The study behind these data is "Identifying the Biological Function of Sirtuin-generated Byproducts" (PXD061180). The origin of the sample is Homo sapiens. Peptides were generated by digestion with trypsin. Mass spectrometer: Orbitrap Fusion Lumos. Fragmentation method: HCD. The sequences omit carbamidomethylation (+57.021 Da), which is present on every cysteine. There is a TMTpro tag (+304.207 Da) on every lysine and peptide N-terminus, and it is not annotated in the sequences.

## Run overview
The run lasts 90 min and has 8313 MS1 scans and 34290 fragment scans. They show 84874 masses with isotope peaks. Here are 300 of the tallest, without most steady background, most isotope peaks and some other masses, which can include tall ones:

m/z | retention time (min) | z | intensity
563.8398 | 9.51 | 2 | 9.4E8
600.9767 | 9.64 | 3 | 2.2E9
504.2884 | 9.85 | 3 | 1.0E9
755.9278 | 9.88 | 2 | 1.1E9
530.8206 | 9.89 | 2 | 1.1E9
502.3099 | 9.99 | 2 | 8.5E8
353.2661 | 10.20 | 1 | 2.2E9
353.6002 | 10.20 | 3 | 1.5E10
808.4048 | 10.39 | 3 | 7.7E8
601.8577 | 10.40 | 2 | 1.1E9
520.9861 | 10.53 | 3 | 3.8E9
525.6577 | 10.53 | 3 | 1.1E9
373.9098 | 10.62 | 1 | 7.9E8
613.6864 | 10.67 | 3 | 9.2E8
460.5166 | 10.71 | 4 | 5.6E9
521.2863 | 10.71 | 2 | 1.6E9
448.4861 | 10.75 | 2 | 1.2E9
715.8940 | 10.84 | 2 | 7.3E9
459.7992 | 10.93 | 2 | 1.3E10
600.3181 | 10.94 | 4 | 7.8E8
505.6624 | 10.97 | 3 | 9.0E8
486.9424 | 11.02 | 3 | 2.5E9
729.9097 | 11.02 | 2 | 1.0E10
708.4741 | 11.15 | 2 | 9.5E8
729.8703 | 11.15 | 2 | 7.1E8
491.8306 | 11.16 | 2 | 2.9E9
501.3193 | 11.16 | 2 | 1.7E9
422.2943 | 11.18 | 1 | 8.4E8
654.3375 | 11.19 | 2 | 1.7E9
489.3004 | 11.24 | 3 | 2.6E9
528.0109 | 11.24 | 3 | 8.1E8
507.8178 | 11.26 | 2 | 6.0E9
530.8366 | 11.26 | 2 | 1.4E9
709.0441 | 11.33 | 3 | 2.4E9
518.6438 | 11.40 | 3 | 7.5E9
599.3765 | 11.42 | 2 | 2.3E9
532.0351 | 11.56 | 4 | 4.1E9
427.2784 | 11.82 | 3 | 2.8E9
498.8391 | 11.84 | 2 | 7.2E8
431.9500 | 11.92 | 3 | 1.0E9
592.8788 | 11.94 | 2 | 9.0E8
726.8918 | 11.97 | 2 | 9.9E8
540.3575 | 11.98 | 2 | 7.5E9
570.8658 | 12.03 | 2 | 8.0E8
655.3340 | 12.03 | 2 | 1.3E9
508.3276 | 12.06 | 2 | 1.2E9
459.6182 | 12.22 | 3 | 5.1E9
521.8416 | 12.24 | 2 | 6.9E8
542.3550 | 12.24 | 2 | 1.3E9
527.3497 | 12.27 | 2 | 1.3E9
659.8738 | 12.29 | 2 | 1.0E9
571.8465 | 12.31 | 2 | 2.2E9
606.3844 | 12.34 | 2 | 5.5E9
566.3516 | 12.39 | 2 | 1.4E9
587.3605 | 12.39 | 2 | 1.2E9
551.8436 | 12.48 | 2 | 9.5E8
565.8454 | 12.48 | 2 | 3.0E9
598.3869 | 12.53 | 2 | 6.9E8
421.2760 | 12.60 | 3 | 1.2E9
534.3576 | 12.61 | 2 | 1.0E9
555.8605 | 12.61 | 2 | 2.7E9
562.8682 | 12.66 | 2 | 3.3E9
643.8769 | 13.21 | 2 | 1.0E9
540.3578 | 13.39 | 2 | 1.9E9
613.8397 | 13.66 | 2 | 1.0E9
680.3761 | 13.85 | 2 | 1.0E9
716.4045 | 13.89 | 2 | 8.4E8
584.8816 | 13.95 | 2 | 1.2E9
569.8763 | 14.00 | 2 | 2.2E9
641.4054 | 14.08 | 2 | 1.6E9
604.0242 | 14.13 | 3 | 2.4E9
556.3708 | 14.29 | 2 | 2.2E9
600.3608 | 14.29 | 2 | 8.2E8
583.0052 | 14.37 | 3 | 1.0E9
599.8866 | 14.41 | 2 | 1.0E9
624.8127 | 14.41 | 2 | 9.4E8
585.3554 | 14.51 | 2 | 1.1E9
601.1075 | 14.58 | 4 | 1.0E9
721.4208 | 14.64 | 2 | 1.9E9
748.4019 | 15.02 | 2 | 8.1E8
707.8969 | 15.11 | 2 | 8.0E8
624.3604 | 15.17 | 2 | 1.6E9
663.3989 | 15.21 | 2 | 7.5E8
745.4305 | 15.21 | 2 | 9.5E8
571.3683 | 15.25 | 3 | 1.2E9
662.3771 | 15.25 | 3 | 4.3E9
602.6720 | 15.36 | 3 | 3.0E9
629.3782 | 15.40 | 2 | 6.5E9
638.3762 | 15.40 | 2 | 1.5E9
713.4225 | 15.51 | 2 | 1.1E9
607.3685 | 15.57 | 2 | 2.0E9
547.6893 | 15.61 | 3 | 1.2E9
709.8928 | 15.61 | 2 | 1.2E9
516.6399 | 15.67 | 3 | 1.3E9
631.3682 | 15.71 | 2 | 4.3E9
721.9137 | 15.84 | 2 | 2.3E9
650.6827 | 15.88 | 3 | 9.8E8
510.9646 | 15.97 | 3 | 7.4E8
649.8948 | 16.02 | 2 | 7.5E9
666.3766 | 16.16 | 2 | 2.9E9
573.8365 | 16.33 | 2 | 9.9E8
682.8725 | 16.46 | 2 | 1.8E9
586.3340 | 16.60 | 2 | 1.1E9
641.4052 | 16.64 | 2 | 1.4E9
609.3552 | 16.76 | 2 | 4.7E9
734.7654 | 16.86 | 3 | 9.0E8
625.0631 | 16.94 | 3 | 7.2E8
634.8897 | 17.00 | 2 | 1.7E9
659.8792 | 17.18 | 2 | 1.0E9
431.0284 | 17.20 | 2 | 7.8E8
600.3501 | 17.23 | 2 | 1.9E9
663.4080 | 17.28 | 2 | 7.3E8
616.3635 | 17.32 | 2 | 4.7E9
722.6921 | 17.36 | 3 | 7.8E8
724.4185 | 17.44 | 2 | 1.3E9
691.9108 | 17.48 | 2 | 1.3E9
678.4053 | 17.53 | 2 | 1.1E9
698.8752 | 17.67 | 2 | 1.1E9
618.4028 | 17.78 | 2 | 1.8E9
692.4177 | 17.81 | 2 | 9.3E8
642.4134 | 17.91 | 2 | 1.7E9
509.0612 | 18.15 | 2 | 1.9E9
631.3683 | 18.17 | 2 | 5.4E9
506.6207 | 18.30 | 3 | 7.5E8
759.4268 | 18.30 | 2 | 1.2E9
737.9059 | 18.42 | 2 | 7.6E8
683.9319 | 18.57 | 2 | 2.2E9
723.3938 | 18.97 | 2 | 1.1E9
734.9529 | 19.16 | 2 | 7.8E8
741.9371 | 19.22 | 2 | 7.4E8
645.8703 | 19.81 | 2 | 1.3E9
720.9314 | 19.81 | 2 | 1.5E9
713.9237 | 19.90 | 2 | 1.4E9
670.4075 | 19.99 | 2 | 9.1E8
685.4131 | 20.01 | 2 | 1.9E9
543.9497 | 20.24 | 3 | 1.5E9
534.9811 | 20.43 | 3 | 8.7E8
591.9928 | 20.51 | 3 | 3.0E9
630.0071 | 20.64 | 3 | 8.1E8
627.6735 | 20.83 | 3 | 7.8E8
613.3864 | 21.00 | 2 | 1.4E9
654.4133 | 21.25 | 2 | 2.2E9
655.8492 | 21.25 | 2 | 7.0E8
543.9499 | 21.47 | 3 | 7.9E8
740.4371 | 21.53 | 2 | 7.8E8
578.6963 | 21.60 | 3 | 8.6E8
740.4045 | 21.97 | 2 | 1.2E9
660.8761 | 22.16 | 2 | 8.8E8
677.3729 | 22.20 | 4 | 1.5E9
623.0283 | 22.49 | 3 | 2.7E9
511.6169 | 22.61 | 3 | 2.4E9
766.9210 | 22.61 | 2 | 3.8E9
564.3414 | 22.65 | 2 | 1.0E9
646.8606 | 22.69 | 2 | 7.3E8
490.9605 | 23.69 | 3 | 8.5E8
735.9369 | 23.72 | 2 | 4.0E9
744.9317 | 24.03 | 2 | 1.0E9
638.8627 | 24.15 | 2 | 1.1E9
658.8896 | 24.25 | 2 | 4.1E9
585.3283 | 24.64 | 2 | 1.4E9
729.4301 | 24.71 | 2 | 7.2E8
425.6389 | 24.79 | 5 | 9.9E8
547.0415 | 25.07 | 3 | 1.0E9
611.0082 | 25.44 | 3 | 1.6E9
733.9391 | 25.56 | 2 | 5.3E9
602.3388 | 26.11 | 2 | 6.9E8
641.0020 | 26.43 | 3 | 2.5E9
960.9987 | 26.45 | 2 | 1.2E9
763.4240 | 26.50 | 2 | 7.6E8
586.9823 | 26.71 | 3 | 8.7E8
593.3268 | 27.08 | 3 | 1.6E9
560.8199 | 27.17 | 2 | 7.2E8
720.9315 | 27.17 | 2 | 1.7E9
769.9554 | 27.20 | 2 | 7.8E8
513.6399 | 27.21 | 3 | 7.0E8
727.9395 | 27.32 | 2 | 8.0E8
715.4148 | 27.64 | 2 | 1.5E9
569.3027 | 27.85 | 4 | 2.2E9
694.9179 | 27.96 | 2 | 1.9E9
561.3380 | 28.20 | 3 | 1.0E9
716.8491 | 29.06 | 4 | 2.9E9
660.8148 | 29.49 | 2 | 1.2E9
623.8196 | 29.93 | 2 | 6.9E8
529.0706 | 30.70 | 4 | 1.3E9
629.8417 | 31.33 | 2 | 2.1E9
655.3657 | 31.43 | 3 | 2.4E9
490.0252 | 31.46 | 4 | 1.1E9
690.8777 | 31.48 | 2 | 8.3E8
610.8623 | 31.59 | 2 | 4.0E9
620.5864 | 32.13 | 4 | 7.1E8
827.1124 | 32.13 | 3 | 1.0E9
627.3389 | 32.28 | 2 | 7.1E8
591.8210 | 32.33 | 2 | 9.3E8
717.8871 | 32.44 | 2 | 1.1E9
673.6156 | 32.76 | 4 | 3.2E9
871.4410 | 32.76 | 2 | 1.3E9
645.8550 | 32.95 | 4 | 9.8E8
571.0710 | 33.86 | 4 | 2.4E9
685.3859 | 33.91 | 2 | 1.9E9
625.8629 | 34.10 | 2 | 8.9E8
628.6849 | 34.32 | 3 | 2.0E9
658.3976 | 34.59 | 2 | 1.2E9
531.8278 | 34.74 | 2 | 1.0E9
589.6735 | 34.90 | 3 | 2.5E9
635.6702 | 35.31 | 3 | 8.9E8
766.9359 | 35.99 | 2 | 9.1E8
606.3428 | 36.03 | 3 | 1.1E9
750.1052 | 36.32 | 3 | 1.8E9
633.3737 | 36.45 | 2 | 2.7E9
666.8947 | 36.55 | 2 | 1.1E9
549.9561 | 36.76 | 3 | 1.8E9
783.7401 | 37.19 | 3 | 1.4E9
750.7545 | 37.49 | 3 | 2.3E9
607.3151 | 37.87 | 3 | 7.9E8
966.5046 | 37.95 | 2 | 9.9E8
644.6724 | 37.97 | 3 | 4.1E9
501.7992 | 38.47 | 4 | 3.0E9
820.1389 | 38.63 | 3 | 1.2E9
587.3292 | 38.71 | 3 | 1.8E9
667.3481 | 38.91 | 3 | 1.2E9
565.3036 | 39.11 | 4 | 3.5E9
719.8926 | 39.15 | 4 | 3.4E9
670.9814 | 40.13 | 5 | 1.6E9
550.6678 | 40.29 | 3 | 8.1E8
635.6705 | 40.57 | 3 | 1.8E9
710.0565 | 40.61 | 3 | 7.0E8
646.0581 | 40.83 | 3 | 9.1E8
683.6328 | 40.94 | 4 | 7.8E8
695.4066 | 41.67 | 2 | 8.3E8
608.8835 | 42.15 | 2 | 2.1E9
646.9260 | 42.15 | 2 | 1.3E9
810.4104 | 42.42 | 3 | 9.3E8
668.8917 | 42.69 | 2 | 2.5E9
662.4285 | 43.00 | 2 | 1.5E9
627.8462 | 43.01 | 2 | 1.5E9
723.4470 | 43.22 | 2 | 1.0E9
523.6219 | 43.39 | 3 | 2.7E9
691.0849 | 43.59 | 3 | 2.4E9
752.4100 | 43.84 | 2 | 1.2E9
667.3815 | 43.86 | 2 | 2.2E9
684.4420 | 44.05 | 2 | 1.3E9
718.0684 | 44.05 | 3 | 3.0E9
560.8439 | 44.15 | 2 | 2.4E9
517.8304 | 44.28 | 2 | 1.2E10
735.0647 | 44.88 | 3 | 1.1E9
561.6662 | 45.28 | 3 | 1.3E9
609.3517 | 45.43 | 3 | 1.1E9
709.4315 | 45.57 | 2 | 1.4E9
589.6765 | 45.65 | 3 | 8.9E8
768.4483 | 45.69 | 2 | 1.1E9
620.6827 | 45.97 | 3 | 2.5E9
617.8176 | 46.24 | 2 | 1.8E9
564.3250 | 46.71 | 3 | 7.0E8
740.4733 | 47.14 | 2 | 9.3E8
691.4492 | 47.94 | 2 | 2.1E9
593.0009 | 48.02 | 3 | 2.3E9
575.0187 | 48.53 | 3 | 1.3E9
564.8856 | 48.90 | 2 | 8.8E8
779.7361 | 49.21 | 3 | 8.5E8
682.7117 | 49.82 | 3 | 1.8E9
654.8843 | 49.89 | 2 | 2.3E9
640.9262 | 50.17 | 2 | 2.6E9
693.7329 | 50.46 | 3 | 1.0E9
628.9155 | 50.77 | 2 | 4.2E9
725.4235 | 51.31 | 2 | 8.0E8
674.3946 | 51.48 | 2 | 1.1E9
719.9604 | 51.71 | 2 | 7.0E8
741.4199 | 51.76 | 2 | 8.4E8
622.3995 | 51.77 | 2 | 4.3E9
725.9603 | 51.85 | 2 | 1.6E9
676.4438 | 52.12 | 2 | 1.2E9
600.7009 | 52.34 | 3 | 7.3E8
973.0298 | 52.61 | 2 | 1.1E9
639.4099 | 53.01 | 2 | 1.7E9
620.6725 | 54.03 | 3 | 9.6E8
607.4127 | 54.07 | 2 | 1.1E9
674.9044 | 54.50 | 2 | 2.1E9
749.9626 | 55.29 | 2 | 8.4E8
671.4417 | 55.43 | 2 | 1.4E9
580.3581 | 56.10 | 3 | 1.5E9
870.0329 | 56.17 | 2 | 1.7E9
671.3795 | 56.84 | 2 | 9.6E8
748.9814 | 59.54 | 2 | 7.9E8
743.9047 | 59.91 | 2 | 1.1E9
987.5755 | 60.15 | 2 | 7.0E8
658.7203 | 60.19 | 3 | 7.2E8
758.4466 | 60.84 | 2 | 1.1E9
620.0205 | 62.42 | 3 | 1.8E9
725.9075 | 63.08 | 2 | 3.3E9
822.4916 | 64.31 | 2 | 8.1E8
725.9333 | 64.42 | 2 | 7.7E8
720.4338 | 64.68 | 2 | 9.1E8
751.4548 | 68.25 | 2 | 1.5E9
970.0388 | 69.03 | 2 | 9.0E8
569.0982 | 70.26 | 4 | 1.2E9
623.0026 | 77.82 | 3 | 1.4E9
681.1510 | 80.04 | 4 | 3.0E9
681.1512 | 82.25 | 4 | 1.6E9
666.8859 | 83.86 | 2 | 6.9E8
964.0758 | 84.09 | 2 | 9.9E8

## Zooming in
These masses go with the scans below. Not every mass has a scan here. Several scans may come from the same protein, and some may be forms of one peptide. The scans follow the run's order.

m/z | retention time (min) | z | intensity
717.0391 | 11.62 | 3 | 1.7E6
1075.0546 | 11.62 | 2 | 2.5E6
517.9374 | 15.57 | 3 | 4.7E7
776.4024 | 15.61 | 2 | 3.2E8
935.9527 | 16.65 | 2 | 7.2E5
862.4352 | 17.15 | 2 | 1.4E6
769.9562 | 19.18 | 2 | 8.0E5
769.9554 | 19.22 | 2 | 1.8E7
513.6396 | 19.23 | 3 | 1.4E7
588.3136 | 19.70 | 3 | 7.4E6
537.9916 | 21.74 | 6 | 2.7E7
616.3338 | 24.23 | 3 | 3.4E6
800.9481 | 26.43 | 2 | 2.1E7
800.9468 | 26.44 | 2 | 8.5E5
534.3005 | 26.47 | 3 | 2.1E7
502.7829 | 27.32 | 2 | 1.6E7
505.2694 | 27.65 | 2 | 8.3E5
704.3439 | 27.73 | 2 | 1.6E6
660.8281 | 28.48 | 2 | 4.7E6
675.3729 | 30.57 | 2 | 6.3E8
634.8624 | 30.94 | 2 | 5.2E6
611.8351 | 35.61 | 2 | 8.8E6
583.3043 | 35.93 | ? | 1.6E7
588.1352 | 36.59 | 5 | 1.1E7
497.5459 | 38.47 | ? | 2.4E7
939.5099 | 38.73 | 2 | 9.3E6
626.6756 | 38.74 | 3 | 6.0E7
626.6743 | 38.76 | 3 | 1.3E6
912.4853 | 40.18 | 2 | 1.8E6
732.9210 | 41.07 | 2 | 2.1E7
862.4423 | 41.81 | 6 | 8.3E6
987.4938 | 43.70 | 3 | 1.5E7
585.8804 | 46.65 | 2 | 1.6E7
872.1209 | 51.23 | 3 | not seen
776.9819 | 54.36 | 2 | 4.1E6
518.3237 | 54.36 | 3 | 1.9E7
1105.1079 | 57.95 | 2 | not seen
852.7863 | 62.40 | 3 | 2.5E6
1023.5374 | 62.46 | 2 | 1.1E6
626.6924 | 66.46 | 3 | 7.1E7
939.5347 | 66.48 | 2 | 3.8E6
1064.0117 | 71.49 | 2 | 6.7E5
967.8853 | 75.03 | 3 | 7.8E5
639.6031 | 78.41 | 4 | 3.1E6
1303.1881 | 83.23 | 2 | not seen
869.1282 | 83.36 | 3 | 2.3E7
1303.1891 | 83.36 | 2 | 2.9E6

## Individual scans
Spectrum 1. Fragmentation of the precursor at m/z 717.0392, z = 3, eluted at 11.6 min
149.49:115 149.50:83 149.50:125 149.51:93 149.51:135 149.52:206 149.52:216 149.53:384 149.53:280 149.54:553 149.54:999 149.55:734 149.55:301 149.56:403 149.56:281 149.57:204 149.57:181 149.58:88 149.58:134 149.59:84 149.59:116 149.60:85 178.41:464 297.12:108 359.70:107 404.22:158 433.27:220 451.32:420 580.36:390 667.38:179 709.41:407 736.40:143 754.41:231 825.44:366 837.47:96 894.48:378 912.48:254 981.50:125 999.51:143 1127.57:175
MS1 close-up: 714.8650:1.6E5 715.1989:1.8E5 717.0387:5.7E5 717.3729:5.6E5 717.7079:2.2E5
Peak labels:
b1: 433.27
y1: 451.32
y2: 580.36
b3: 667.38
y3: 709.41
b4-H2O: 736.40
b4: 754.41
b5: 825.44
y4: 837.47
y5: 894.48
b6: 912.48
b7-H2O: 981.50
b7: 999.51
b8: 1127.57
Leading candidate: QFSSASSQQGQEEK - 0.99
Source protein: Translation initiation factor eIF2B subunit gamma (EIF2B3, Q9NR50)

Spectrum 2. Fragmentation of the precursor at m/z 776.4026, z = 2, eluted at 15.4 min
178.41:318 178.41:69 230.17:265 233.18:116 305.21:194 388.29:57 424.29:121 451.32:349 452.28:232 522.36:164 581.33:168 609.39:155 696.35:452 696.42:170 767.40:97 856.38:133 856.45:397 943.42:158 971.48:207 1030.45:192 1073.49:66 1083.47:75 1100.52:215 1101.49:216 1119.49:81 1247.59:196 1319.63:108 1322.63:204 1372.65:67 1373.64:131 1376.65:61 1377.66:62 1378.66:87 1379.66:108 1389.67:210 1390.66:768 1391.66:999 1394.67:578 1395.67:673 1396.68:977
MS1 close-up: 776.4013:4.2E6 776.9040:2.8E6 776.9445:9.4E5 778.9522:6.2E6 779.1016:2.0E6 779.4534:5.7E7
Peak labels:
tag ion: 305.21
a1: 424.29
y1: 451.32
b1: 452.28
y2: 522.36
b2: 581.33
y3: 609.39
b3: 696.35
y4: 696.42
parent-H2O++: 767.40
b4: 856.38
y5: 856.45
b5: 943.42
y6: 971.48
b6: 1030.45
a7: 1073.49
b7-H2O: 1083.47
y7: 1100.52
b7: 1101.49
Leading candidate: FEDCSSAK - 0.99
Source protein: ATP-dependent RNA helicase DHX15 (DHX15, O43143)

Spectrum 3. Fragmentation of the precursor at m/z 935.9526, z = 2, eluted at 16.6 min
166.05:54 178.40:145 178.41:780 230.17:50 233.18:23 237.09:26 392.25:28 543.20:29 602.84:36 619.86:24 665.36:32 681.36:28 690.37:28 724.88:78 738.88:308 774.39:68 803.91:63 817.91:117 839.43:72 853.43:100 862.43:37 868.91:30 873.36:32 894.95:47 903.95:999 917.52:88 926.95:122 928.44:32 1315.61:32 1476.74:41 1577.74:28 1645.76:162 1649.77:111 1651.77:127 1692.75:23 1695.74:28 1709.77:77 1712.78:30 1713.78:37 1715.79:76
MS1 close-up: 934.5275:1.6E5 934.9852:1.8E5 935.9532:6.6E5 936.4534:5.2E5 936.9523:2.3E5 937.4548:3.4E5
Peak labels:
y1: 166.05
y2: 237.09
b1: 392.25
int PGGSED: 543.20
b3: 665.36
b10++: 681.36
b11++: 738.88
b12++: 774.39
b13++: 817.91
b14++: 853.43
y10-CH4SO: 873.36
parent-CH4SO++: 903.95
b5-NH3: 917.52
parent-H2O++: 926.95
b11: 1476.74
Leading candidate: SCILRPGGSEDASAM(ox) - 0.99
Source protein: Thimet oligopeptidase (THOP1, P52888)

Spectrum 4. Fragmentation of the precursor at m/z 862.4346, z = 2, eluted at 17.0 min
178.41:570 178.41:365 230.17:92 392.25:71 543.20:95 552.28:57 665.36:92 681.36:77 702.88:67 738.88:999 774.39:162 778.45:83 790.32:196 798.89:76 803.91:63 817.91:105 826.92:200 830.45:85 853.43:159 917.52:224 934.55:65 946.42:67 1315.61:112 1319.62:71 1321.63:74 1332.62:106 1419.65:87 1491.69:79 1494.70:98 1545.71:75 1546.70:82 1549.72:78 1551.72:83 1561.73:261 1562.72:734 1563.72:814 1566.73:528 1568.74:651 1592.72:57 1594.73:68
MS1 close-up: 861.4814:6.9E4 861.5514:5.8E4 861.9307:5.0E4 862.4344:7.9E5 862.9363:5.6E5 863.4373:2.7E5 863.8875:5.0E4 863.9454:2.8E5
Compared with scan 3, the neutral mass is about 147.04 Da lighter. Recurring here: scan 3's b1, b3, b10++, b11++, b12++ and b13++.
Peak labels:
b1: 392.25
int PGGSED: 543.20
b2: 552.28
b3: 665.36
b10++: 681.36
b11++: 738.88
b12++: 774.39
b4: 778.45
y9: 790.32
b13++: 817.91
parent-H2O++: 853.43
b5-NH3: 917.52
b5: 934.55
y10: 946.42
y13: 1332.62
Leading candidate: SCILRPGGSEDASA - 0.99
Source protein: Thimet oligopeptidase (THOP1, P52888)

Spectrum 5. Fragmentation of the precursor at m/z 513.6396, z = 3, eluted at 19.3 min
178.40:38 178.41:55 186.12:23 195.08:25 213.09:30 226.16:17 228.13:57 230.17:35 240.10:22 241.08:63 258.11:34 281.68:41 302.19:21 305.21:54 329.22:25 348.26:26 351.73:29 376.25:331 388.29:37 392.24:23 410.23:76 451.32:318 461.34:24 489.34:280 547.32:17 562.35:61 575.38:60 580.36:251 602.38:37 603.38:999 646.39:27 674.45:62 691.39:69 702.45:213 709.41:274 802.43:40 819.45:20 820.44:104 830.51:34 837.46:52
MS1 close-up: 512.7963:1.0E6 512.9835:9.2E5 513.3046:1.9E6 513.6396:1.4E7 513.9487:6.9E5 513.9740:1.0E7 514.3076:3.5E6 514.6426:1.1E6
Peak labels:
y1++: 226.16
int IN: 228.13
int QE-H2O: 240.10
int QE: 258.11
y2-H2O++: 281.68
tag ion: 305.21
a1: 348.26
b1: 376.25
y4-H2O++: 410.23
y1: 451.32
a2: 461.34
b2: 489.34
y2-H2O: 562.35
a3: 575.38
y2: 580.36
b3: 603.38
a4: 674.45
y3-H2O: 691.39
b4: 702.45
y3: 709.41
y4-H2O: 819.45
y4-NH3: 820.44
b5: 830.51
y4: 837.46
Leading candidate: AINVQEEK - 0.99
Source protein: Spectrin alpha chain, non-erythrocytic 1 (SPTAN1, Q13813)

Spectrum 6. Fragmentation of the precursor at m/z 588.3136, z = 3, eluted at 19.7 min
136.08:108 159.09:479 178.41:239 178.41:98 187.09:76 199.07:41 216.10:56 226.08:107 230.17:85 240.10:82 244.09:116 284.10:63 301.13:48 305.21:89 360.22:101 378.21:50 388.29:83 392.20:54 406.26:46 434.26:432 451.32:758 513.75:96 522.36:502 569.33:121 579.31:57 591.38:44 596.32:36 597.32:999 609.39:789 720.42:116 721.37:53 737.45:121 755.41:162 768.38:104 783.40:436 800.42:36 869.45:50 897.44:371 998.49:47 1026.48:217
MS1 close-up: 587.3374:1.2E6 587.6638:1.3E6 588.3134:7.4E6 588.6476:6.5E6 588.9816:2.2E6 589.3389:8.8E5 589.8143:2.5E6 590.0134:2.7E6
Peak labels:
imm Y: 136.08
imm W: 159.09
int QS: 216.10
int NE-H2O: 226.08
int NE: 244.09
int WN: 301.13
tag ion: 305.21
y4-H2O++: 360.22
a1: 406.26
b1: 434.26
y1: 451.32
y2: 522.36
a2: 569.33
b2-H2O: 579.31
y3-H2O: 591.38
b2: 597.32
y3: 609.39
y4-NH3: 720.42
y4: 737.45
a3: 755.41
b3: 783.40
a4: 869.45
b4: 897.44
a5: 998.49
b5: 1026.48
Leading candidate: EYWNEQSAK - 0.99
Source protein: Translocating chain-associated membrane protein 2 (TRAM2, Q15035)

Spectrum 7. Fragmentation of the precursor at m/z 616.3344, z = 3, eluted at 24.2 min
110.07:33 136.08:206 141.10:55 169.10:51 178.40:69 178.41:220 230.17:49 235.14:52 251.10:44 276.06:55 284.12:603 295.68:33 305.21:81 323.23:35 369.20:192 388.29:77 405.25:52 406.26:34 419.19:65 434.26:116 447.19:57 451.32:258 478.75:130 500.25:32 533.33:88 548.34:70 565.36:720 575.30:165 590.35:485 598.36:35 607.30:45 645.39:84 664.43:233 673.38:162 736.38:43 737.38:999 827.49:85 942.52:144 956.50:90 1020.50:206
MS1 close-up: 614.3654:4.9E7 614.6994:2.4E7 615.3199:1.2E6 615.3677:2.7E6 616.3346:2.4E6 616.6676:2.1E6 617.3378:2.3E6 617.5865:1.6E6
Peak labels:
imm Y: 136.08
int PA-CO: 141.10
int PA: 169.10
int PAD: 284.12
tag ion: 305.21
a1: 406.26
b1: 434.26
int PADY: 447.19
y1: 451.32
b2: 533.33
y2-NH3: 548.34
y2: 565.36
b3: 590.35
y3: 664.43
b4-CH4SO: 673.38
b4: 737.38
y4: 827.49
y5: 942.52
b7-CH4SO: 956.50
b7: 1020.50
Leading candidate: EVGM(ox)PADYVNK - 0.99
Source protein: Cullin-5 (CUL5, Q93034)

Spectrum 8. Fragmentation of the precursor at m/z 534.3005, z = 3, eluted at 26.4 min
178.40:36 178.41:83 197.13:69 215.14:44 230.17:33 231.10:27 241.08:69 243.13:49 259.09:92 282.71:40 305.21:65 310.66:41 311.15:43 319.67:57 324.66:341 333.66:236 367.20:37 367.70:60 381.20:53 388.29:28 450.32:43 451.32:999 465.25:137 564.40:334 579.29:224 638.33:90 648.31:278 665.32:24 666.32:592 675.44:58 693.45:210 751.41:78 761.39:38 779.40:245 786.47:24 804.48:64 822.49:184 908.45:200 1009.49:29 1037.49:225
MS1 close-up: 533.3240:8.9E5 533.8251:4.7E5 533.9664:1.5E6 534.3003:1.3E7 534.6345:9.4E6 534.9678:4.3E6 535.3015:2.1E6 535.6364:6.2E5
Peak labels:
int LE-CO: 215.14
int EE-CO: 231.10
int EE-H2O: 241.08
int LE: 243.13
int EE: 259.09
y2++: 282.71
tag ion: 305.21
y1: 451.32
b1: 465.25
y2: 564.40
b2: 579.29
a3: 638.33
b3-H2O: 648.31
b3: 666.32
y3-H2O: 675.44
y3: 693.45
a4: 751.41
b4-H2O: 761.39
b4: 779.40
y4-H2O: 804.48
y4: 822.49
b5: 908.45
a6: 1009.49
b6: 1037.49
Leading candidate: CNSLEEIK - 0.99
Source protein: Spectrin alpha chain, non-erythrocytic 1 (SPTAN1, Q13813)

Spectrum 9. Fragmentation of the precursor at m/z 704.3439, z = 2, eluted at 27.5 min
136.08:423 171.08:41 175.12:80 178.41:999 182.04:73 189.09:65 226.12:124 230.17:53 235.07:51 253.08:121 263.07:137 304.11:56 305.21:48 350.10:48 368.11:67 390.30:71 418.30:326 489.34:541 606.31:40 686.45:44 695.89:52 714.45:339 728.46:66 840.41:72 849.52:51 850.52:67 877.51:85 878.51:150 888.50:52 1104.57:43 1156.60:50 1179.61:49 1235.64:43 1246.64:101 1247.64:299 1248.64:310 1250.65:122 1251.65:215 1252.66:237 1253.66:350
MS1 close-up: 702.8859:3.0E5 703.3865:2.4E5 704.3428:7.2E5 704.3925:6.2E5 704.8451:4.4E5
Peak labels:
imm Y: 136.08
y2-CH4SO: 189.09
y2-H2O: 235.07
y2: 253.08
y3-CH4SO: 304.11
tag ion: 305.21
y3-H2O: 350.10
y3: 368.11
a1: 390.30
b1: 418.30
b2: 489.34
a4: 686.45
b4: 714.45
a5: 849.52
b5: 877.51
Leading candidate: IAPQYYDM(ox)S - 0.99
Source protein: ATP-dependent RNA helicase DHX15 (DHX15, O43143)

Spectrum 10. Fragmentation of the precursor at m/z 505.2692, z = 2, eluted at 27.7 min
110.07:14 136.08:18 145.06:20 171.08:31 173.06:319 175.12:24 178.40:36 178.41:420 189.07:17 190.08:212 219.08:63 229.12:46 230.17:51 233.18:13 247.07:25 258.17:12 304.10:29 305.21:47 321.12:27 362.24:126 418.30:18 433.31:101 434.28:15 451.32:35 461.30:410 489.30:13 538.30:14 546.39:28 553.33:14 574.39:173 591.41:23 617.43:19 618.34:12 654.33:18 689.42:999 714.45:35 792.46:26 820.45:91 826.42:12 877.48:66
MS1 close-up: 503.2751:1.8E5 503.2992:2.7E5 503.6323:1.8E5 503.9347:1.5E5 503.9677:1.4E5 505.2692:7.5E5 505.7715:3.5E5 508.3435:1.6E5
Peak labels:
y2-NH3: 173.06
int MG: 189.07
y2: 190.08
int DM-CO: 219.08
int ID: 229.12
int DM: 247.07
y3-NH3: 304.10
tag ion: 305.21
y3: 321.12
b1: 362.24
a2: 433.31
b2: 461.30
a3: 546.39
b3: 574.39
b4: 689.42
a5: 792.46
b5: 820.45
b6: 877.48
Leading candidate: GVIDMGN - 0.99
Source protein: Spectrin alpha chain, non-erythrocytic 1 (SPTAN1, Q13813)

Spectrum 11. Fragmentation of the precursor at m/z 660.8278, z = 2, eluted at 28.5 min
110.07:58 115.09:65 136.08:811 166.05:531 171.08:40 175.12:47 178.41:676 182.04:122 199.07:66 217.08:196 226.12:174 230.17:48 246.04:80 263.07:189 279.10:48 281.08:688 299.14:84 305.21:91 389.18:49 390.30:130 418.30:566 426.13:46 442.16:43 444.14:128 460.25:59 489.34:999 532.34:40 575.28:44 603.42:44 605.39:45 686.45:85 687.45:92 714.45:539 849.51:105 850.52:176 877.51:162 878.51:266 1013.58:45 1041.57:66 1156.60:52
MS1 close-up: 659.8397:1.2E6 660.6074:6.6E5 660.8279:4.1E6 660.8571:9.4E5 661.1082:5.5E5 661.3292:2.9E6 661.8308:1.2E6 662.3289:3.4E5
Relative to scan 9, the neutral mass is about 87.03 Da lighter. The peaks in common include scan 9's b1, b2, b4 and b5. Moved by the same mass: scan 9's y2 to 166.05 (y1 here), y3 to 281.08 (y2 here).
Peak labels:
imm Y: 136.08
y1: 166.05
y2-CH4SO: 217.08
int PQ: 226.12
y2-H2O: 263.07
int YD: 279.10
y2: 281.08
tag ion: 305.21
int PQY: 389.18
a1: 390.30
b1: 418.30
y3-H2O: 426.13
int YYD: 442.16
y3: 444.14
b2: 489.34
a4: 686.45
b4: 714.45
a5: 849.51
b5: 877.51
Leading candidate: IAPQYYDM(ox) - 0.99
Source protein: ATP-dependent RNA helicase DHX15 (DHX15, O43143)

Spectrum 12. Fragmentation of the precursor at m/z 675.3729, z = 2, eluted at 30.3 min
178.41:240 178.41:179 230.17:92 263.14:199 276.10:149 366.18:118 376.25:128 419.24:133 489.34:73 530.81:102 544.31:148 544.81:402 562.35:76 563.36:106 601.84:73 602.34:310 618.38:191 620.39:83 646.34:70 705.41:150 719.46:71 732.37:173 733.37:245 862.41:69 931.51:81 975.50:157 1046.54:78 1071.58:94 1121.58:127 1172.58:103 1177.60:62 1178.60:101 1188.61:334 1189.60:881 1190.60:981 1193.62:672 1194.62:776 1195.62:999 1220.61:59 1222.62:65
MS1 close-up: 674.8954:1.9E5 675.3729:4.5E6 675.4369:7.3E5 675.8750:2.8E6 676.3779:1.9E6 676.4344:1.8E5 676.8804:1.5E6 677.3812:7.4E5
Peak labels: no assignments
Leading candidate: unknown

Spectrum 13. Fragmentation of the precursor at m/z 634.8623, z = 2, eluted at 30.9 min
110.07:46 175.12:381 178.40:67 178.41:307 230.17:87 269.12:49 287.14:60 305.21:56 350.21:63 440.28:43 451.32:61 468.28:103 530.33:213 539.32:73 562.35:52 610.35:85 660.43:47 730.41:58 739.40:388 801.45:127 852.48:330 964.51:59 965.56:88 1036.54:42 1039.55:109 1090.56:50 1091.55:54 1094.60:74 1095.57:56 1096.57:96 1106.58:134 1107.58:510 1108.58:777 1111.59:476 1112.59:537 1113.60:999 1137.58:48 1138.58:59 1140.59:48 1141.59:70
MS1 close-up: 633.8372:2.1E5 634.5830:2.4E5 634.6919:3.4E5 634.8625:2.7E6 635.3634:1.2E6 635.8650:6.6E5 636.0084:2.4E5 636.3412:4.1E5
Peak labels:
y1: 175.12
y2-NH3: 287.14
tag ion: 305.21
a1: 440.28
b1: 468.28
y4: 530.33
b2: 539.32
b3: 610.35
y6: 730.41
b4: 739.40
y7: 801.45
b5: 852.48
b6: 965.56
b7: 1094.60
Leading candidate: YAAELIER - 0.99
Source protein: DDB1- and CUL4-associated factor 1 (DCAF1, Q9Y4B6)

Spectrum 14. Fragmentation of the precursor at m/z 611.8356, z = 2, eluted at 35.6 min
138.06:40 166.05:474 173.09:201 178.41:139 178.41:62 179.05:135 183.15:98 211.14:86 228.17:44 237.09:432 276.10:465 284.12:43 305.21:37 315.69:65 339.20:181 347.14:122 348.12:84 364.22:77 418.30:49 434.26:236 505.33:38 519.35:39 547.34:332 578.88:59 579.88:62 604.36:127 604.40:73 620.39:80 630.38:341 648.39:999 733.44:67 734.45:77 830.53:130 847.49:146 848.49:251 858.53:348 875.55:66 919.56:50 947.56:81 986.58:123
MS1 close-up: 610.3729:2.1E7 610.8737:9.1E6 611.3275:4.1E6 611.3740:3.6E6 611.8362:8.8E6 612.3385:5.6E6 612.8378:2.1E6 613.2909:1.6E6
Peak labels:
y1: 166.05
y2-CH4SO: 173.09
int PL-CO: 183.15
int PL: 211.14
y2: 237.09
tag ion: 305.21
int PLQ: 339.20
y3-H2O: 347.14
y3-NH3: 348.12
b1: 434.26
a2: 519.35
b2: 547.34
a3: 620.39
b3-H2O: 630.38
b3: 648.39
a5: 830.53
b5: 858.53
b6: 986.58
Leading candidate: ELTPLQAM(ox) - 0.99
Source protein: WW domain-binding protein 11 (WBP11, Q9Y2W2)

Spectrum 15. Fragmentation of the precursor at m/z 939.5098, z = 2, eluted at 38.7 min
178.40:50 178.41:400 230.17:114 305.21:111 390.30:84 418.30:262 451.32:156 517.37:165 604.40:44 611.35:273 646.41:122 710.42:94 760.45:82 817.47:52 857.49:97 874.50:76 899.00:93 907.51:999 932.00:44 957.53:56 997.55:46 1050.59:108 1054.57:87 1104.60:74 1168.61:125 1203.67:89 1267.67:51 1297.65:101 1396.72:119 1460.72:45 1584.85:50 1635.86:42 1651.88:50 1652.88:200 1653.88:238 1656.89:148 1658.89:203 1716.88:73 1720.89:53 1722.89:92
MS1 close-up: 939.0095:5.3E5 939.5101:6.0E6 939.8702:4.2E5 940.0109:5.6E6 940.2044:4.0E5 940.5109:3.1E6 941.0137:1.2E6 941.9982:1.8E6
Peak labels:
tag ion: 305.21
a1: 390.30
b1: 418.30
y1: 451.32
b2: 517.37
y2: 611.35
b3: 646.41
y3: 710.42
b4: 760.45
b5: 817.47
y4: 857.49
b6: 874.50
parent-CH4SO++: 907.51
b7-CH4SO: 957.53
y6-CH4SO: 997.55
y7-CH4SO: 1054.57
b8-CH4SO: 1104.60
b8: 1168.61
b9-CH4SO: 1203.67
b9: 1267.67
y9-CH4SO: 1297.65
y10-CH4SO: 1396.72
y10: 1460.72
Leading candidate: LVENGGM(ox)FVCK - 0.99
Source protein: Transcription elongation factor SPT5 (SUPT5H, O00267)

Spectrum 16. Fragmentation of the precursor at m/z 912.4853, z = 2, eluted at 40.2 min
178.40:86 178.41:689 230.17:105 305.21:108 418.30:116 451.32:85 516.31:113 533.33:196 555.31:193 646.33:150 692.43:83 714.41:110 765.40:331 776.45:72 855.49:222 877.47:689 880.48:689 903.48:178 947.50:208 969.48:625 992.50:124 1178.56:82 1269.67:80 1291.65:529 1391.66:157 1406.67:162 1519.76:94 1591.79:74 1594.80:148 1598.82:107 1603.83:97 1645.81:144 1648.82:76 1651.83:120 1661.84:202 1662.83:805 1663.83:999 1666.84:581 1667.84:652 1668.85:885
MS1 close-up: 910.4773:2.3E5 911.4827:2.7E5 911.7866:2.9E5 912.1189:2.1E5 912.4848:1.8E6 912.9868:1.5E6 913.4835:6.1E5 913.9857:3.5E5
Peak labels:
tag ion: 305.21
b1: 418.30
y1: 451.32
b2: 533.33
y9++: 646.33
y4: 692.43
y5: 855.49
parent-H2O++: 903.48
b6: 969.48
y6: 992.50
y8: 1178.56
y9: 1291.65
y10: 1406.67
Leading candidate: LDLGEDYPSGK plus a sodium ion in place of a proton (+21.982 Da), site not determined - 0.90
Source protein: ATP-dependent RNA helicase DHX15 (DHX15, O43143)

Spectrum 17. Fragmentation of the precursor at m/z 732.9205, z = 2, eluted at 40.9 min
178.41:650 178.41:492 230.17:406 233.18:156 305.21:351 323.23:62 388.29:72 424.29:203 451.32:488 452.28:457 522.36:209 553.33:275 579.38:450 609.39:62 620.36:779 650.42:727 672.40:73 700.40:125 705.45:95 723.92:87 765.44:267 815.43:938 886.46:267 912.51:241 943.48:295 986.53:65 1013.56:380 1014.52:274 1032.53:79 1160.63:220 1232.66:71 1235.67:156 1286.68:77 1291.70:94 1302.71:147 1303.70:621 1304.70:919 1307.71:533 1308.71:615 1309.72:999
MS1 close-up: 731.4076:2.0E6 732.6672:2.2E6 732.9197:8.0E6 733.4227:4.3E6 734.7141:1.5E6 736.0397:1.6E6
Peak labels:
tag ion: 305.21
a1: 424.29
y1: 451.32
b1: 452.28
y2: 522.36
b2: 553.33
y3: 579.38
y4: 650.42
a3: 672.40
b3: 700.40
parent-H2O++: 723.92
y5: 765.44
b4: 815.43
b5: 886.46
y6: 912.51
b6: 943.48
a7: 986.53
y7: 1013.56
b7: 1014.52
Leading candidate: FTFDAGAK - 0.99
Source protein: Polyribonucleotide 5'-hydroxyl-kinase Clp1 (CLP1, Q92989)

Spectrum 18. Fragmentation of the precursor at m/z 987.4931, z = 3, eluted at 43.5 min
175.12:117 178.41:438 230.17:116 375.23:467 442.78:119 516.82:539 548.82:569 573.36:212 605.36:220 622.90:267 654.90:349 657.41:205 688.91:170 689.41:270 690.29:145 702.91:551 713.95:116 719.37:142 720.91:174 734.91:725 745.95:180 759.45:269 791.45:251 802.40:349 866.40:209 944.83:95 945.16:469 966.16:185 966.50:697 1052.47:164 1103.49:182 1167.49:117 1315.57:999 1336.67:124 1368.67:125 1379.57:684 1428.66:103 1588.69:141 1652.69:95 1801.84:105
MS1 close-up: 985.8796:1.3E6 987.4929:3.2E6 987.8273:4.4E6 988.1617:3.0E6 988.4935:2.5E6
Peak labels:
y1: 175.12
y3: 375.23
b2++: 442.78
b4++: 548.82
b5++: 605.36
b6++: 654.90
y13++: 690.29
y7: 719.37
b7++: 734.91
b8++: 791.45
y8-CH4SO: 802.40
y8: 866.40
parent-CH4SO+++: 966.16
y10: 1052.47
y11-CH4SO: 1103.49
y11: 1167.49
y13-CH4SO: 1315.57
y13: 1379.57
y14-CH4SO: 1428.66
y15-CH4SO: 1588.69
y15: 1652.69
Leading candidate: M(ox)KPDIVCIPDDADM(ox)GTADSLR - 0.99
Source protein: Translation initiation factor eIF2B subunit gamma (EIF2B3, Q9NR50)

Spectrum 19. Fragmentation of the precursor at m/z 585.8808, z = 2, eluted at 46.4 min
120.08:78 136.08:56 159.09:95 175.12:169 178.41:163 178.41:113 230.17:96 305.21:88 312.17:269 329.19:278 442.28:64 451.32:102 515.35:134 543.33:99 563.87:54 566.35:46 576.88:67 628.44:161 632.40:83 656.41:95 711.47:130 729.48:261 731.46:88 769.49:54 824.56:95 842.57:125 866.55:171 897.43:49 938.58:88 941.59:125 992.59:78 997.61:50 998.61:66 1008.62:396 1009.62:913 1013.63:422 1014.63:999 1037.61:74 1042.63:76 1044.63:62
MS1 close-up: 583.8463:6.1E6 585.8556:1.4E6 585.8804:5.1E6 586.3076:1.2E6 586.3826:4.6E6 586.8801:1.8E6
Peak labels:
y1: 175.12
tag ion: 305.21
y3-NH3: 312.17
y3: 329.19
y4: 442.28
b2: 515.35
y5: 543.33
parent-H2O++: 576.88
b3: 628.44
y6: 656.41
b4-H2O: 711.47
b4: 729.48
y7: 769.49
b5-H2O: 824.56
b5: 842.57
Leading candidate: PLLTIPGR - 0.98
Source protein: ATP-dependent RNA helicase DHX15 (DHX15, O43143) (or a close relative)

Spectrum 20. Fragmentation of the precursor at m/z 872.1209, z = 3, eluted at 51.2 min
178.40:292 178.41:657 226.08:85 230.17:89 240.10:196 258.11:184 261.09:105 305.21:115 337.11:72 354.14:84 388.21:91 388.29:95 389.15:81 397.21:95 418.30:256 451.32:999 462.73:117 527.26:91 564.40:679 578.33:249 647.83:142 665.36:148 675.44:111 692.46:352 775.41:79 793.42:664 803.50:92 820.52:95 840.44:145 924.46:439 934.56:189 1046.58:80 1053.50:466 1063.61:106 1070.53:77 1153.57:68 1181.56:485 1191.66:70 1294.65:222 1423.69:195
Peak labels:
int EQ-H2O: 240.10
int EQ: 258.11
int ME: 261.09
tag ion: 305.21
int QME: 389.15
b1: 418.30
y1: 451.32
y2: 564.40
b2: 578.33
b3: 665.36
y3-NH3: 675.44
y3: 692.46
b4-H2O: 775.41
b4: 793.42
y4-NH3: 803.50
y4: 820.52
b5: 924.46
y5: 934.56
y6-NH3: 1046.58
b6: 1053.50
y6: 1063.61
a7: 1153.57
b7: 1181.56
y7: 1191.66
b8: 1294.65
b9: 1423.69
Leading candidate: LCSQMEQLEQENQQLK - 0.99
Source protein: GRIP1-associated protein 1 (GRIPAP1, Q4V328)

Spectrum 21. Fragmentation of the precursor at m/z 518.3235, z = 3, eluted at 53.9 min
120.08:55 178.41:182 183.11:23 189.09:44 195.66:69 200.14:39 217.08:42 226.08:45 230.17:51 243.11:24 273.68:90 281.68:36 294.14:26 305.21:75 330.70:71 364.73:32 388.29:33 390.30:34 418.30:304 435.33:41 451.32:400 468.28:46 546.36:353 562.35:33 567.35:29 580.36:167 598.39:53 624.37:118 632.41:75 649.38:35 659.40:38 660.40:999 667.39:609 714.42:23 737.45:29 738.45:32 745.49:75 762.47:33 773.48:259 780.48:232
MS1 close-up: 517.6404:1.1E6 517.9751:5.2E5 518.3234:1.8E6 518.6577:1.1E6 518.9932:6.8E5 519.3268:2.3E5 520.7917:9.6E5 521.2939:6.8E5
Peak labels:
int SE-CO: 189.09
int SE: 217.08
int QN: 243.11
y2-H2O++: 281.68
tag ion: 305.21
a1: 390.30
b1: 418.30
y1: 451.32
b2: 546.36
y2-H2O: 562.35
y2: 580.36
a3: 632.41
y3-H2O: 649.38
b3: 660.40
y3: 667.39
a4: 745.49
y4-H2O: 762.47
b4: 773.48
y4: 780.48
Leading candidate: IQNILSEK - 0.99
Source protein: Serum paraoxonase/arylesterase 2 (PON2, Q15165)

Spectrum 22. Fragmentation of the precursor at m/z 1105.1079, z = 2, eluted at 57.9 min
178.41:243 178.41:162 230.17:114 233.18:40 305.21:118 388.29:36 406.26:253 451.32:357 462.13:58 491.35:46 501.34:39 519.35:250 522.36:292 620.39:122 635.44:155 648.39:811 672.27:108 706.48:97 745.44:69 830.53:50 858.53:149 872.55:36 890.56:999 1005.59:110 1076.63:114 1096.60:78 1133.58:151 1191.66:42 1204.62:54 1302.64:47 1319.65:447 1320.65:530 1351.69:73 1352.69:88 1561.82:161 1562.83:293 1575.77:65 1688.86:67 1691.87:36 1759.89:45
Peak labels:
tag ion: 305.21
b1: 406.26
y1: 451.32
int CDAD: 462.13
a2: 491.35
b2-H2O: 501.34
b2: 519.35
y2: 522.36
a3: 620.39
y3: 635.44
b3: 648.39
int PICDAD: 672.27
y4: 706.48
b4: 745.44
a5: 830.53
b5: 858.53
y6-H2O: 872.55
y6: 890.56
y7: 1005.59
y8: 1076.63
parent-NH3++: 1096.60
b7: 1133.58
y9: 1191.66
b8: 1204.62
b9: 1319.65
b9 isotope: 1320.65
y10: 1351.69
y10 isotope: 1352.69
y12: 1561.82
y12 isotope: 1562.83
Leading candidate: TLEPICDADPSALAK - 0.99
Source protein: RNA-binding protein 26 (RBM26, Q5T8P6)

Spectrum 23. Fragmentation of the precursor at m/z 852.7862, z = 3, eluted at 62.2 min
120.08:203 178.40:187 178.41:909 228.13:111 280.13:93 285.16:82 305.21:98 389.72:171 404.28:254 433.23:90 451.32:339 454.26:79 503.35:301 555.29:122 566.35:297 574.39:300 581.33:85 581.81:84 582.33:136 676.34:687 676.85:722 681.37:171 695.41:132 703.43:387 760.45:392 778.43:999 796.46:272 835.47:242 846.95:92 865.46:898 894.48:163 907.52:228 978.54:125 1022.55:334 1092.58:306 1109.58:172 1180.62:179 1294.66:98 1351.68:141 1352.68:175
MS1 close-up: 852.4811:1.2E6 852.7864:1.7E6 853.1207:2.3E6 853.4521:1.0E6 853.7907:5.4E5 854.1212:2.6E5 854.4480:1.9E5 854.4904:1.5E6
Peak labels:
imm F: 120.08
int IN: 228.13
int NGI: 285.16
tag ion: 305.21
y4++: 389.72
b1: 404.28
y5++: 433.23
y1: 451.32
b2: 503.35
y2: 566.35
b3: 574.39
y3: 681.37
b4: 703.43
b5: 760.45
y4: 778.43
y5: 865.46
b6: 907.52
y6: 978.54
b7: 1022.55
y7: 1092.58
b8: 1109.58
b9: 1180.62
b10: 1294.66
b11: 1351.68
b11 isotope: 1352.68
Leading candidate: VVAEGFDSANGINISPDDK - 0.99
Source protein: Serum paraoxonase/arylesterase 2 (PON2, Q15165)

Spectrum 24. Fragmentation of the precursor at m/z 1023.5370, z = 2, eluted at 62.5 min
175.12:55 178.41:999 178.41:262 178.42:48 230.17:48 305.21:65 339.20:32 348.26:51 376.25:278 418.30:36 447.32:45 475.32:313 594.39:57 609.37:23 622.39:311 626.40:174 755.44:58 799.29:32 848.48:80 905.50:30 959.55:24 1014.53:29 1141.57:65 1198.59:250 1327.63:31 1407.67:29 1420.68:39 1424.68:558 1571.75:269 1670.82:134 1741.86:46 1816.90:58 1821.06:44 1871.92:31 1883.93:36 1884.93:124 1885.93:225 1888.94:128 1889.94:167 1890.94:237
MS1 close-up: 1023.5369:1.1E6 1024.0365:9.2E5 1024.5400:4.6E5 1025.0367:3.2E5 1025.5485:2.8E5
Peak labels:
y1: 175.12
tag ion: 305.21
int PLQ: 339.20
a1: 348.26
b1: 376.25
a2: 447.32
b2: 475.32
a3: 594.39
y5-NH3: 609.37
b3: 622.39
y5: 626.40
y6: 755.44
b5: 848.48
b6: 905.50
parent-H2O++: 1014.53
y9: 1141.57
y10: 1198.59
y11: 1327.63
y12-NH3: 1407.67
b10: 1420.68
y12: 1424.68
y13: 1571.75
y14: 1670.82
b13-NH3: 1741.86
Leading candidate: AVFPEGPCEEPLQLR - 0.99
Source protein: Arf-GAP with Rho-GAP domain, ANK repeat and PH domain-containing protein 1 (ARAP1, Q96P48)

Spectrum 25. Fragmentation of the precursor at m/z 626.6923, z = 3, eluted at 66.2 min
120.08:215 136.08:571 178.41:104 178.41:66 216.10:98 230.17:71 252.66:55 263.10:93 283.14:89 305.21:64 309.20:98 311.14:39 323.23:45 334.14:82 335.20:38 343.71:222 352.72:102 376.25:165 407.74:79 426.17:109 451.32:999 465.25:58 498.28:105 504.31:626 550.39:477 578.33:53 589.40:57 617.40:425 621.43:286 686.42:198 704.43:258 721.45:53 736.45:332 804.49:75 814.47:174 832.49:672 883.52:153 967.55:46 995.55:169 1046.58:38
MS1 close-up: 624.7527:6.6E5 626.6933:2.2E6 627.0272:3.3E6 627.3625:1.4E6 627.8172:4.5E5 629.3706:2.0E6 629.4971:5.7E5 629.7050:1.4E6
Peak labels:
imm F: 120.08
imm Y: 136.08
int SQ: 216.10
int FD: 263.10
int YF-CO: 283.14
tag ion: 305.21
int YF: 311.14
int FDA: 334.14
b1: 376.25
int YFD: 426.17
y1: 451.32
b2: 504.31
y2: 550.39
a3: 589.40
b3: 617.40
y3: 621.43
b4-H2O: 686.42
b4: 704.43
y4: 736.45
a5: 804.49
b5-H2O: 814.47
b5: 832.49
y5: 883.52
a6: 967.55
b6: 995.55
y6: 1046.58
Leading candidate: AQLSQYFDAVK - 0.99
Source protein: WW domain-binding protein 11 (WBP11, Q9Y2W2)

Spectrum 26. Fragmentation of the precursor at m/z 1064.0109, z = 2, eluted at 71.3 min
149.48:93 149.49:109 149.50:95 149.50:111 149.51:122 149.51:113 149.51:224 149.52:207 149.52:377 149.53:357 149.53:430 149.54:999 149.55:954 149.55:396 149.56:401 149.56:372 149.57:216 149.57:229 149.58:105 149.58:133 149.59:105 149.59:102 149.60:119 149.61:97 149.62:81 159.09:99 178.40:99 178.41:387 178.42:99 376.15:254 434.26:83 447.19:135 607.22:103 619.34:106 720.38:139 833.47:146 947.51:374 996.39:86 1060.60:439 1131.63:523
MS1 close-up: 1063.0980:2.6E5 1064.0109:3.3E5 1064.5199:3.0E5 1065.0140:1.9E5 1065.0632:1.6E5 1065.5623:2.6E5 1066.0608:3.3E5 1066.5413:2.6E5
Peak labels:
imm W: 159.09
int PYD: 376.15
b1: 434.26
int APYD: 447.19
int PYDAC: 607.22
b3: 619.34
b4: 720.38
b5: 833.47
b6: 947.51
y8: 996.39
b7: 1060.60
b8: 1131.63
Leading candidate: EANTLNLAPYDACWNA - 0.90
Source protein: Translation initiation factor eIF2B subunit gamma (EIF2B3, Q9NR50)

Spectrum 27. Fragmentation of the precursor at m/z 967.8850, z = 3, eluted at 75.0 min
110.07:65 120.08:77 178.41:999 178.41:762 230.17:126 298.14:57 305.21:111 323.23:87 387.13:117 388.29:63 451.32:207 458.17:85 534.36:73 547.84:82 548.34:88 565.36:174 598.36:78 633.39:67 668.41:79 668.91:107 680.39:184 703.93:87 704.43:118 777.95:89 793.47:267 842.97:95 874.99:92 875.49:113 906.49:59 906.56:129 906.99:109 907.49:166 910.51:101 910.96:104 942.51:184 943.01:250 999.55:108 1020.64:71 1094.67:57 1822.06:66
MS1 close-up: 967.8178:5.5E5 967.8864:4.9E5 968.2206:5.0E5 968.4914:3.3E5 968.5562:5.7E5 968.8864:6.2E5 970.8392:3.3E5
Peak labels:
tag ion: 305.21
y1: 451.32
b4++: 547.84
y2-NH3: 548.34
y2: 565.36
b7++: 668.41
b7++ isotope: 668.91
y3: 680.39
b8++: 703.93
b8++ isotope: 704.43
y4: 793.47
b11++: 906.49
y5: 906.56
b11++ isotope: 906.99
b11++ 2nd isotope: 907.49
b4: 1094.67
Leading candidate: KIEDLGAAM(ox)EEALILDNK - 0.99
Source protein: Spectrin alpha chain, non-erythrocytic 1 (SPTAN1, Q13813)

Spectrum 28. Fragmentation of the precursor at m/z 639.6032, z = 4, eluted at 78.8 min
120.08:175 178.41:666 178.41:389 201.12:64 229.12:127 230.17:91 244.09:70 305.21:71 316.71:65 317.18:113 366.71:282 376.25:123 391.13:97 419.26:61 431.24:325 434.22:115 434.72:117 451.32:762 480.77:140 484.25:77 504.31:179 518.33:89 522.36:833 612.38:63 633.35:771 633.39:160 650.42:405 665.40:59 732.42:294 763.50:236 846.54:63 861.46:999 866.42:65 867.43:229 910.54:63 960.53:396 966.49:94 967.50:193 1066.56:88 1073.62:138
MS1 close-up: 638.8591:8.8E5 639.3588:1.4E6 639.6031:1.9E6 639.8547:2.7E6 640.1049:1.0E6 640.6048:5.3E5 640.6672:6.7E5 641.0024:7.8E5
Peak labels:
int LS: 201.12
int EV: 229.12
int EN: 244.09
tag ion: 305.21
b1: 376.25
int NEM(ox): 391.13
y1: 451.32
b2: 504.31
y2: 522.36
b3: 633.35
y3-NH3: 633.39
y3: 650.42
b4: 732.42
y4: 763.50
y5-CH4SO: 846.54
b5: 861.46
y5: 910.54
b6: 960.53
b7: 1073.62
Leading candidate: AQEVEVLLSENEM(ox)LQAK - 0.99
Source protein: GRIP1-associated protein 1 (GRIPAP1, Q4V328)

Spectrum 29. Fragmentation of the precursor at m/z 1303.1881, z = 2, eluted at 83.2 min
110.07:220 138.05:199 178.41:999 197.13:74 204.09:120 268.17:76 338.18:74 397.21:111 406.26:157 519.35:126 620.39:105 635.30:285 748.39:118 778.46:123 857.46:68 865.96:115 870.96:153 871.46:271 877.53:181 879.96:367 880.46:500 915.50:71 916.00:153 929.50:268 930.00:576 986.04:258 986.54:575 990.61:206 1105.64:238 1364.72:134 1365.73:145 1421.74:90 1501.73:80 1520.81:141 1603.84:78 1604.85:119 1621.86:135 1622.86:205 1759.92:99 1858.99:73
Peak labels:
imm H: 110.07
int PV: 197.13
int PVA: 268.17
int VTH: 338.18
int PVAE: 397.21
b1: 406.26
b2: 519.35
b3: 620.39
y6: 635.30
y7: 748.39
b5: 778.46
b15-H2O++: 870.96
b15-H2O++ isotope: 871.46
b6: 877.53
b15++: 879.96
b15++ isotope: 880.46
b16++: 929.50
b16++ isotope: 930.00
b17++: 986.04
b17++ isotope: 986.54
b7: 990.61
b8: 1105.64
b11: 1364.72
b11 isotope: 1365.73
b12: 1421.74
b13: 1520.81
b14-H2O: 1603.84
b14-H2O isotope: 1604.85
b14: 1621.86
b14 isotope: 1622.86
Leading candidate: TLTGTVIDSGDGVTHVIPVAEGY - 0.99
Source protein: Actin-related protein 3 (ACTR3, P61158)

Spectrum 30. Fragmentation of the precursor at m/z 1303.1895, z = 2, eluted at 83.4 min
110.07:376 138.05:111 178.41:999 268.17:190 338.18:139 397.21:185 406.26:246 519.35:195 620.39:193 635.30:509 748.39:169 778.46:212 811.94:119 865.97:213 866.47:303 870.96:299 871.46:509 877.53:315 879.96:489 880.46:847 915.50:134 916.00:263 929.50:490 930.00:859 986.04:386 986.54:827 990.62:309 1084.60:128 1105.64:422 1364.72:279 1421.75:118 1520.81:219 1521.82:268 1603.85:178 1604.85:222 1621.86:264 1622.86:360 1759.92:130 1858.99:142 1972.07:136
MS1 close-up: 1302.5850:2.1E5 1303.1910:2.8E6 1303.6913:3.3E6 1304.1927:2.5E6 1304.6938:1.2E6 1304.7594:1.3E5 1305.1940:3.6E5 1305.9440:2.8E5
Same precursor as scan 29 and at about the same time. Recurring here: that scan's b12, b13, b14, b15++, b16++, b17++, y6 and y7.
Peak labels:
imm H: 110.07
int PVA: 268.17
int VTH: 338.18
int PVAE: 397.21
b1: 406.26
b2: 519.35
b3: 620.39
y6: 635.30
y7: 748.39
b5: 778.46
b15-H2O++: 870.96
b15-H2O++ isotope: 871.46
b6: 877.53
b15++: 879.96
b15++ isotope: 880.46
b16++: 929.50
b16++ isotope: 930.00
b17++: 986.04
b17++ isotope: 986.54
b7: 990.62
b8: 1105.64
b11: 1364.72
b12: 1421.75
b13: 1520.81
b13 isotope: 1521.82
b14-H2O: 1603.85
b14-H2O isotope: 1604.85
b14: 1621.86
b14 isotope: 1622.86
Leading candidate: TLTGTVIDSGDGVTHVIPVAEGY - 0.99
Source protein: Actin-related protein 3 (ACTR3, P61158)

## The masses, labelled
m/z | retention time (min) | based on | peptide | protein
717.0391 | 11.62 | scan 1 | QFSSASSQQGQEEK | EIF2B3
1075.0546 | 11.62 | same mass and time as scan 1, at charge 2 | QFSSASSQQGQEEK | EIF2B3
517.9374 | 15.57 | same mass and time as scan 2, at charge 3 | FEDCSSAK | DHX15
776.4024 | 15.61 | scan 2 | FEDCSSAK | DHX15
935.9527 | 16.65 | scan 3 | SCILRPGGSEDASAM(ox) | THOP1
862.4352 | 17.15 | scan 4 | SCILRPGGSEDASA | THOP1
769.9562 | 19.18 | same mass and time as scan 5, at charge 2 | AINVQEEK | SPTAN1
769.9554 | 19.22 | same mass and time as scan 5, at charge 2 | AINVQEEK | SPTAN1
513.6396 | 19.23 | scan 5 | AINVQEEK | SPTAN1
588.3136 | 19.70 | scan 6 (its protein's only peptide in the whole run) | EYWNEQSAK | TRAM2 (rests on one peptide)
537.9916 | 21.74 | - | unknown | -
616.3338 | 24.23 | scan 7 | EVGM(ox)PADYVNK | CUL5
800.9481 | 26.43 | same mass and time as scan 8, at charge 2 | CNSLEEIK | SPTAN1
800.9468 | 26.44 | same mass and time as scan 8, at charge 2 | CNSLEEIK | SPTAN1
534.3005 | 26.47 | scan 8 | CNSLEEIK | SPTAN1
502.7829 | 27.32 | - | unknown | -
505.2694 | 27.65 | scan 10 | GVIDMGN | SPTAN1
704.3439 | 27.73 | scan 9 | IAPQYYDM(ox)S | DHX15
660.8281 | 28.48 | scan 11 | IAPQYYDM(ox) | DHX15
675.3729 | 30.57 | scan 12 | unknown | -
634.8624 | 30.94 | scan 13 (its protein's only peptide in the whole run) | YAAELIER | DCAF1 (rests on one peptide)
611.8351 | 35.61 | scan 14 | ELTPLQAM(ox) | WBP11
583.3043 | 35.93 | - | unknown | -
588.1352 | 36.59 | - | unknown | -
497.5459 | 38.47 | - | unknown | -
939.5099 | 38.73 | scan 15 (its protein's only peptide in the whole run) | LVENGGM(ox)FVCK | SUPT5H (rests on one peptide)
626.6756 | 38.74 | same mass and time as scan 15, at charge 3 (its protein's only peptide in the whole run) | LVENGGM(ox)FVCK | SUPT5H (rests on one peptide)
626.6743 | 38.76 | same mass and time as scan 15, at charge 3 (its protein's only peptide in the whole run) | LVENGGM(ox)FVCK | SUPT5H (rests on one peptide)
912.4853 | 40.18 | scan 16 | LDLGEDYPSGK plus a sodium ion in place of a proton (+21.982 Da), site not determined | DHX15
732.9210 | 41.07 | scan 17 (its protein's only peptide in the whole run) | FTFDAGAK | CLP1 (rests on one peptide)
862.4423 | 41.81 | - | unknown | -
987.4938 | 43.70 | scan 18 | M(ox)KPDIVCIPDDADM(ox)GTADSLR | EIF2B3
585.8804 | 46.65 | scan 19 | PLLTIPGR | DHX15 (or a close relative)
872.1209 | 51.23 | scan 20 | LCSQMEQLEQENQQLK | GRIPAP1
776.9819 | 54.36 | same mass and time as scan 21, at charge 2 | IQNILSEK | PON2
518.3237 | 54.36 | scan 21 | IQNILSEK | PON2
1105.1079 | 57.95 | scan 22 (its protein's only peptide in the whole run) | TLEPICDADPSALAK | RBM26 (rests on one peptide)
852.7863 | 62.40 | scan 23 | VVAEGFDSANGINISPDDK | PON2
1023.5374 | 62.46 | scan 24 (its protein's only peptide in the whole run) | AVFPEGPCEEPLQLR | ARAP1 (rests on one peptide)
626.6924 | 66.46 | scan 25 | AQLSQYFDAVK | WBP11
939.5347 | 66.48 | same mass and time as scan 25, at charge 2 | AQLSQYFDAVK | WBP11
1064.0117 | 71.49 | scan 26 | EANTLNLAPYDACWNA | EIF2B3
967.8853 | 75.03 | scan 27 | KIEDLGAAM(ox)EEALILDNK | SPTAN1
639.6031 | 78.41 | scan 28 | AQEVEVLLSENEM(ox)LQAK | GRIPAP1
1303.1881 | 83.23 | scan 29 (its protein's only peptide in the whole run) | TLTGTVIDSGDGVTHVIPVAEGY | ACTR3 (rests on one peptide)
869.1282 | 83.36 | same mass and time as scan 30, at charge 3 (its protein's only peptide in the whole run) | TLTGTVIDSGDGVTHVIPVAEGY | ACTR3 (rests on one peptide)
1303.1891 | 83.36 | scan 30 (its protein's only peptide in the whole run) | TLTGTVIDSGDGVTHVIPVAEGY | ACTR3 (rests on one peptide)

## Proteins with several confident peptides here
- Scans 1, 18 and 26: 3 peptides of Translation initiation factor eIF2B subunit gamma (EIF2B3, Q9NR50). These scans cover residues 71-91, 236-249 and 269-284 of its 452 residues.
- Scans 2, 9, 11, 16 and 19: 5 peptides of ATP-dependent RNA helicase DHX15 (DHX15, O43143). These scans cover residues 7-17, 223-230, 308-315 and 761-769 of its 795 residues. 1 of the peptides could also come from a close relative.
- Scans 3 and 4: 2 peptides of Thimet oligopeptidase (THOP1, P52888). These scans cover residues 643-657 of its 689 residues.
- Scans 5, 8, 10 and 27: 4 peptides of Spectrin alpha chain, non-erythrocytic 1 (SPTAN1, Q13813). These scans cover residues 1493-1500, 1608-1614, 2120-2127 and 2264-2281 of its 2472 residues.
- Scans 14 and 25: 2 peptides of WW domain-binding protein 11 (WBP11, Q9Y2W2). These scans cover residues 119-129 and 326-333 of its 641 residues.
- Scans 20 and 28: 2 peptides of GRIP1-associated protein 1 (GRIPAP1, Q4V328). These scans cover residues 65-81 and 103-118 of its 841 residues.
- Scans 21 and 23: 2 peptides of Serum paraoxonase/arylesterase 2 (PON2, Q15165). These scans cover residues 214-232 and 306-313 of its 354 residues.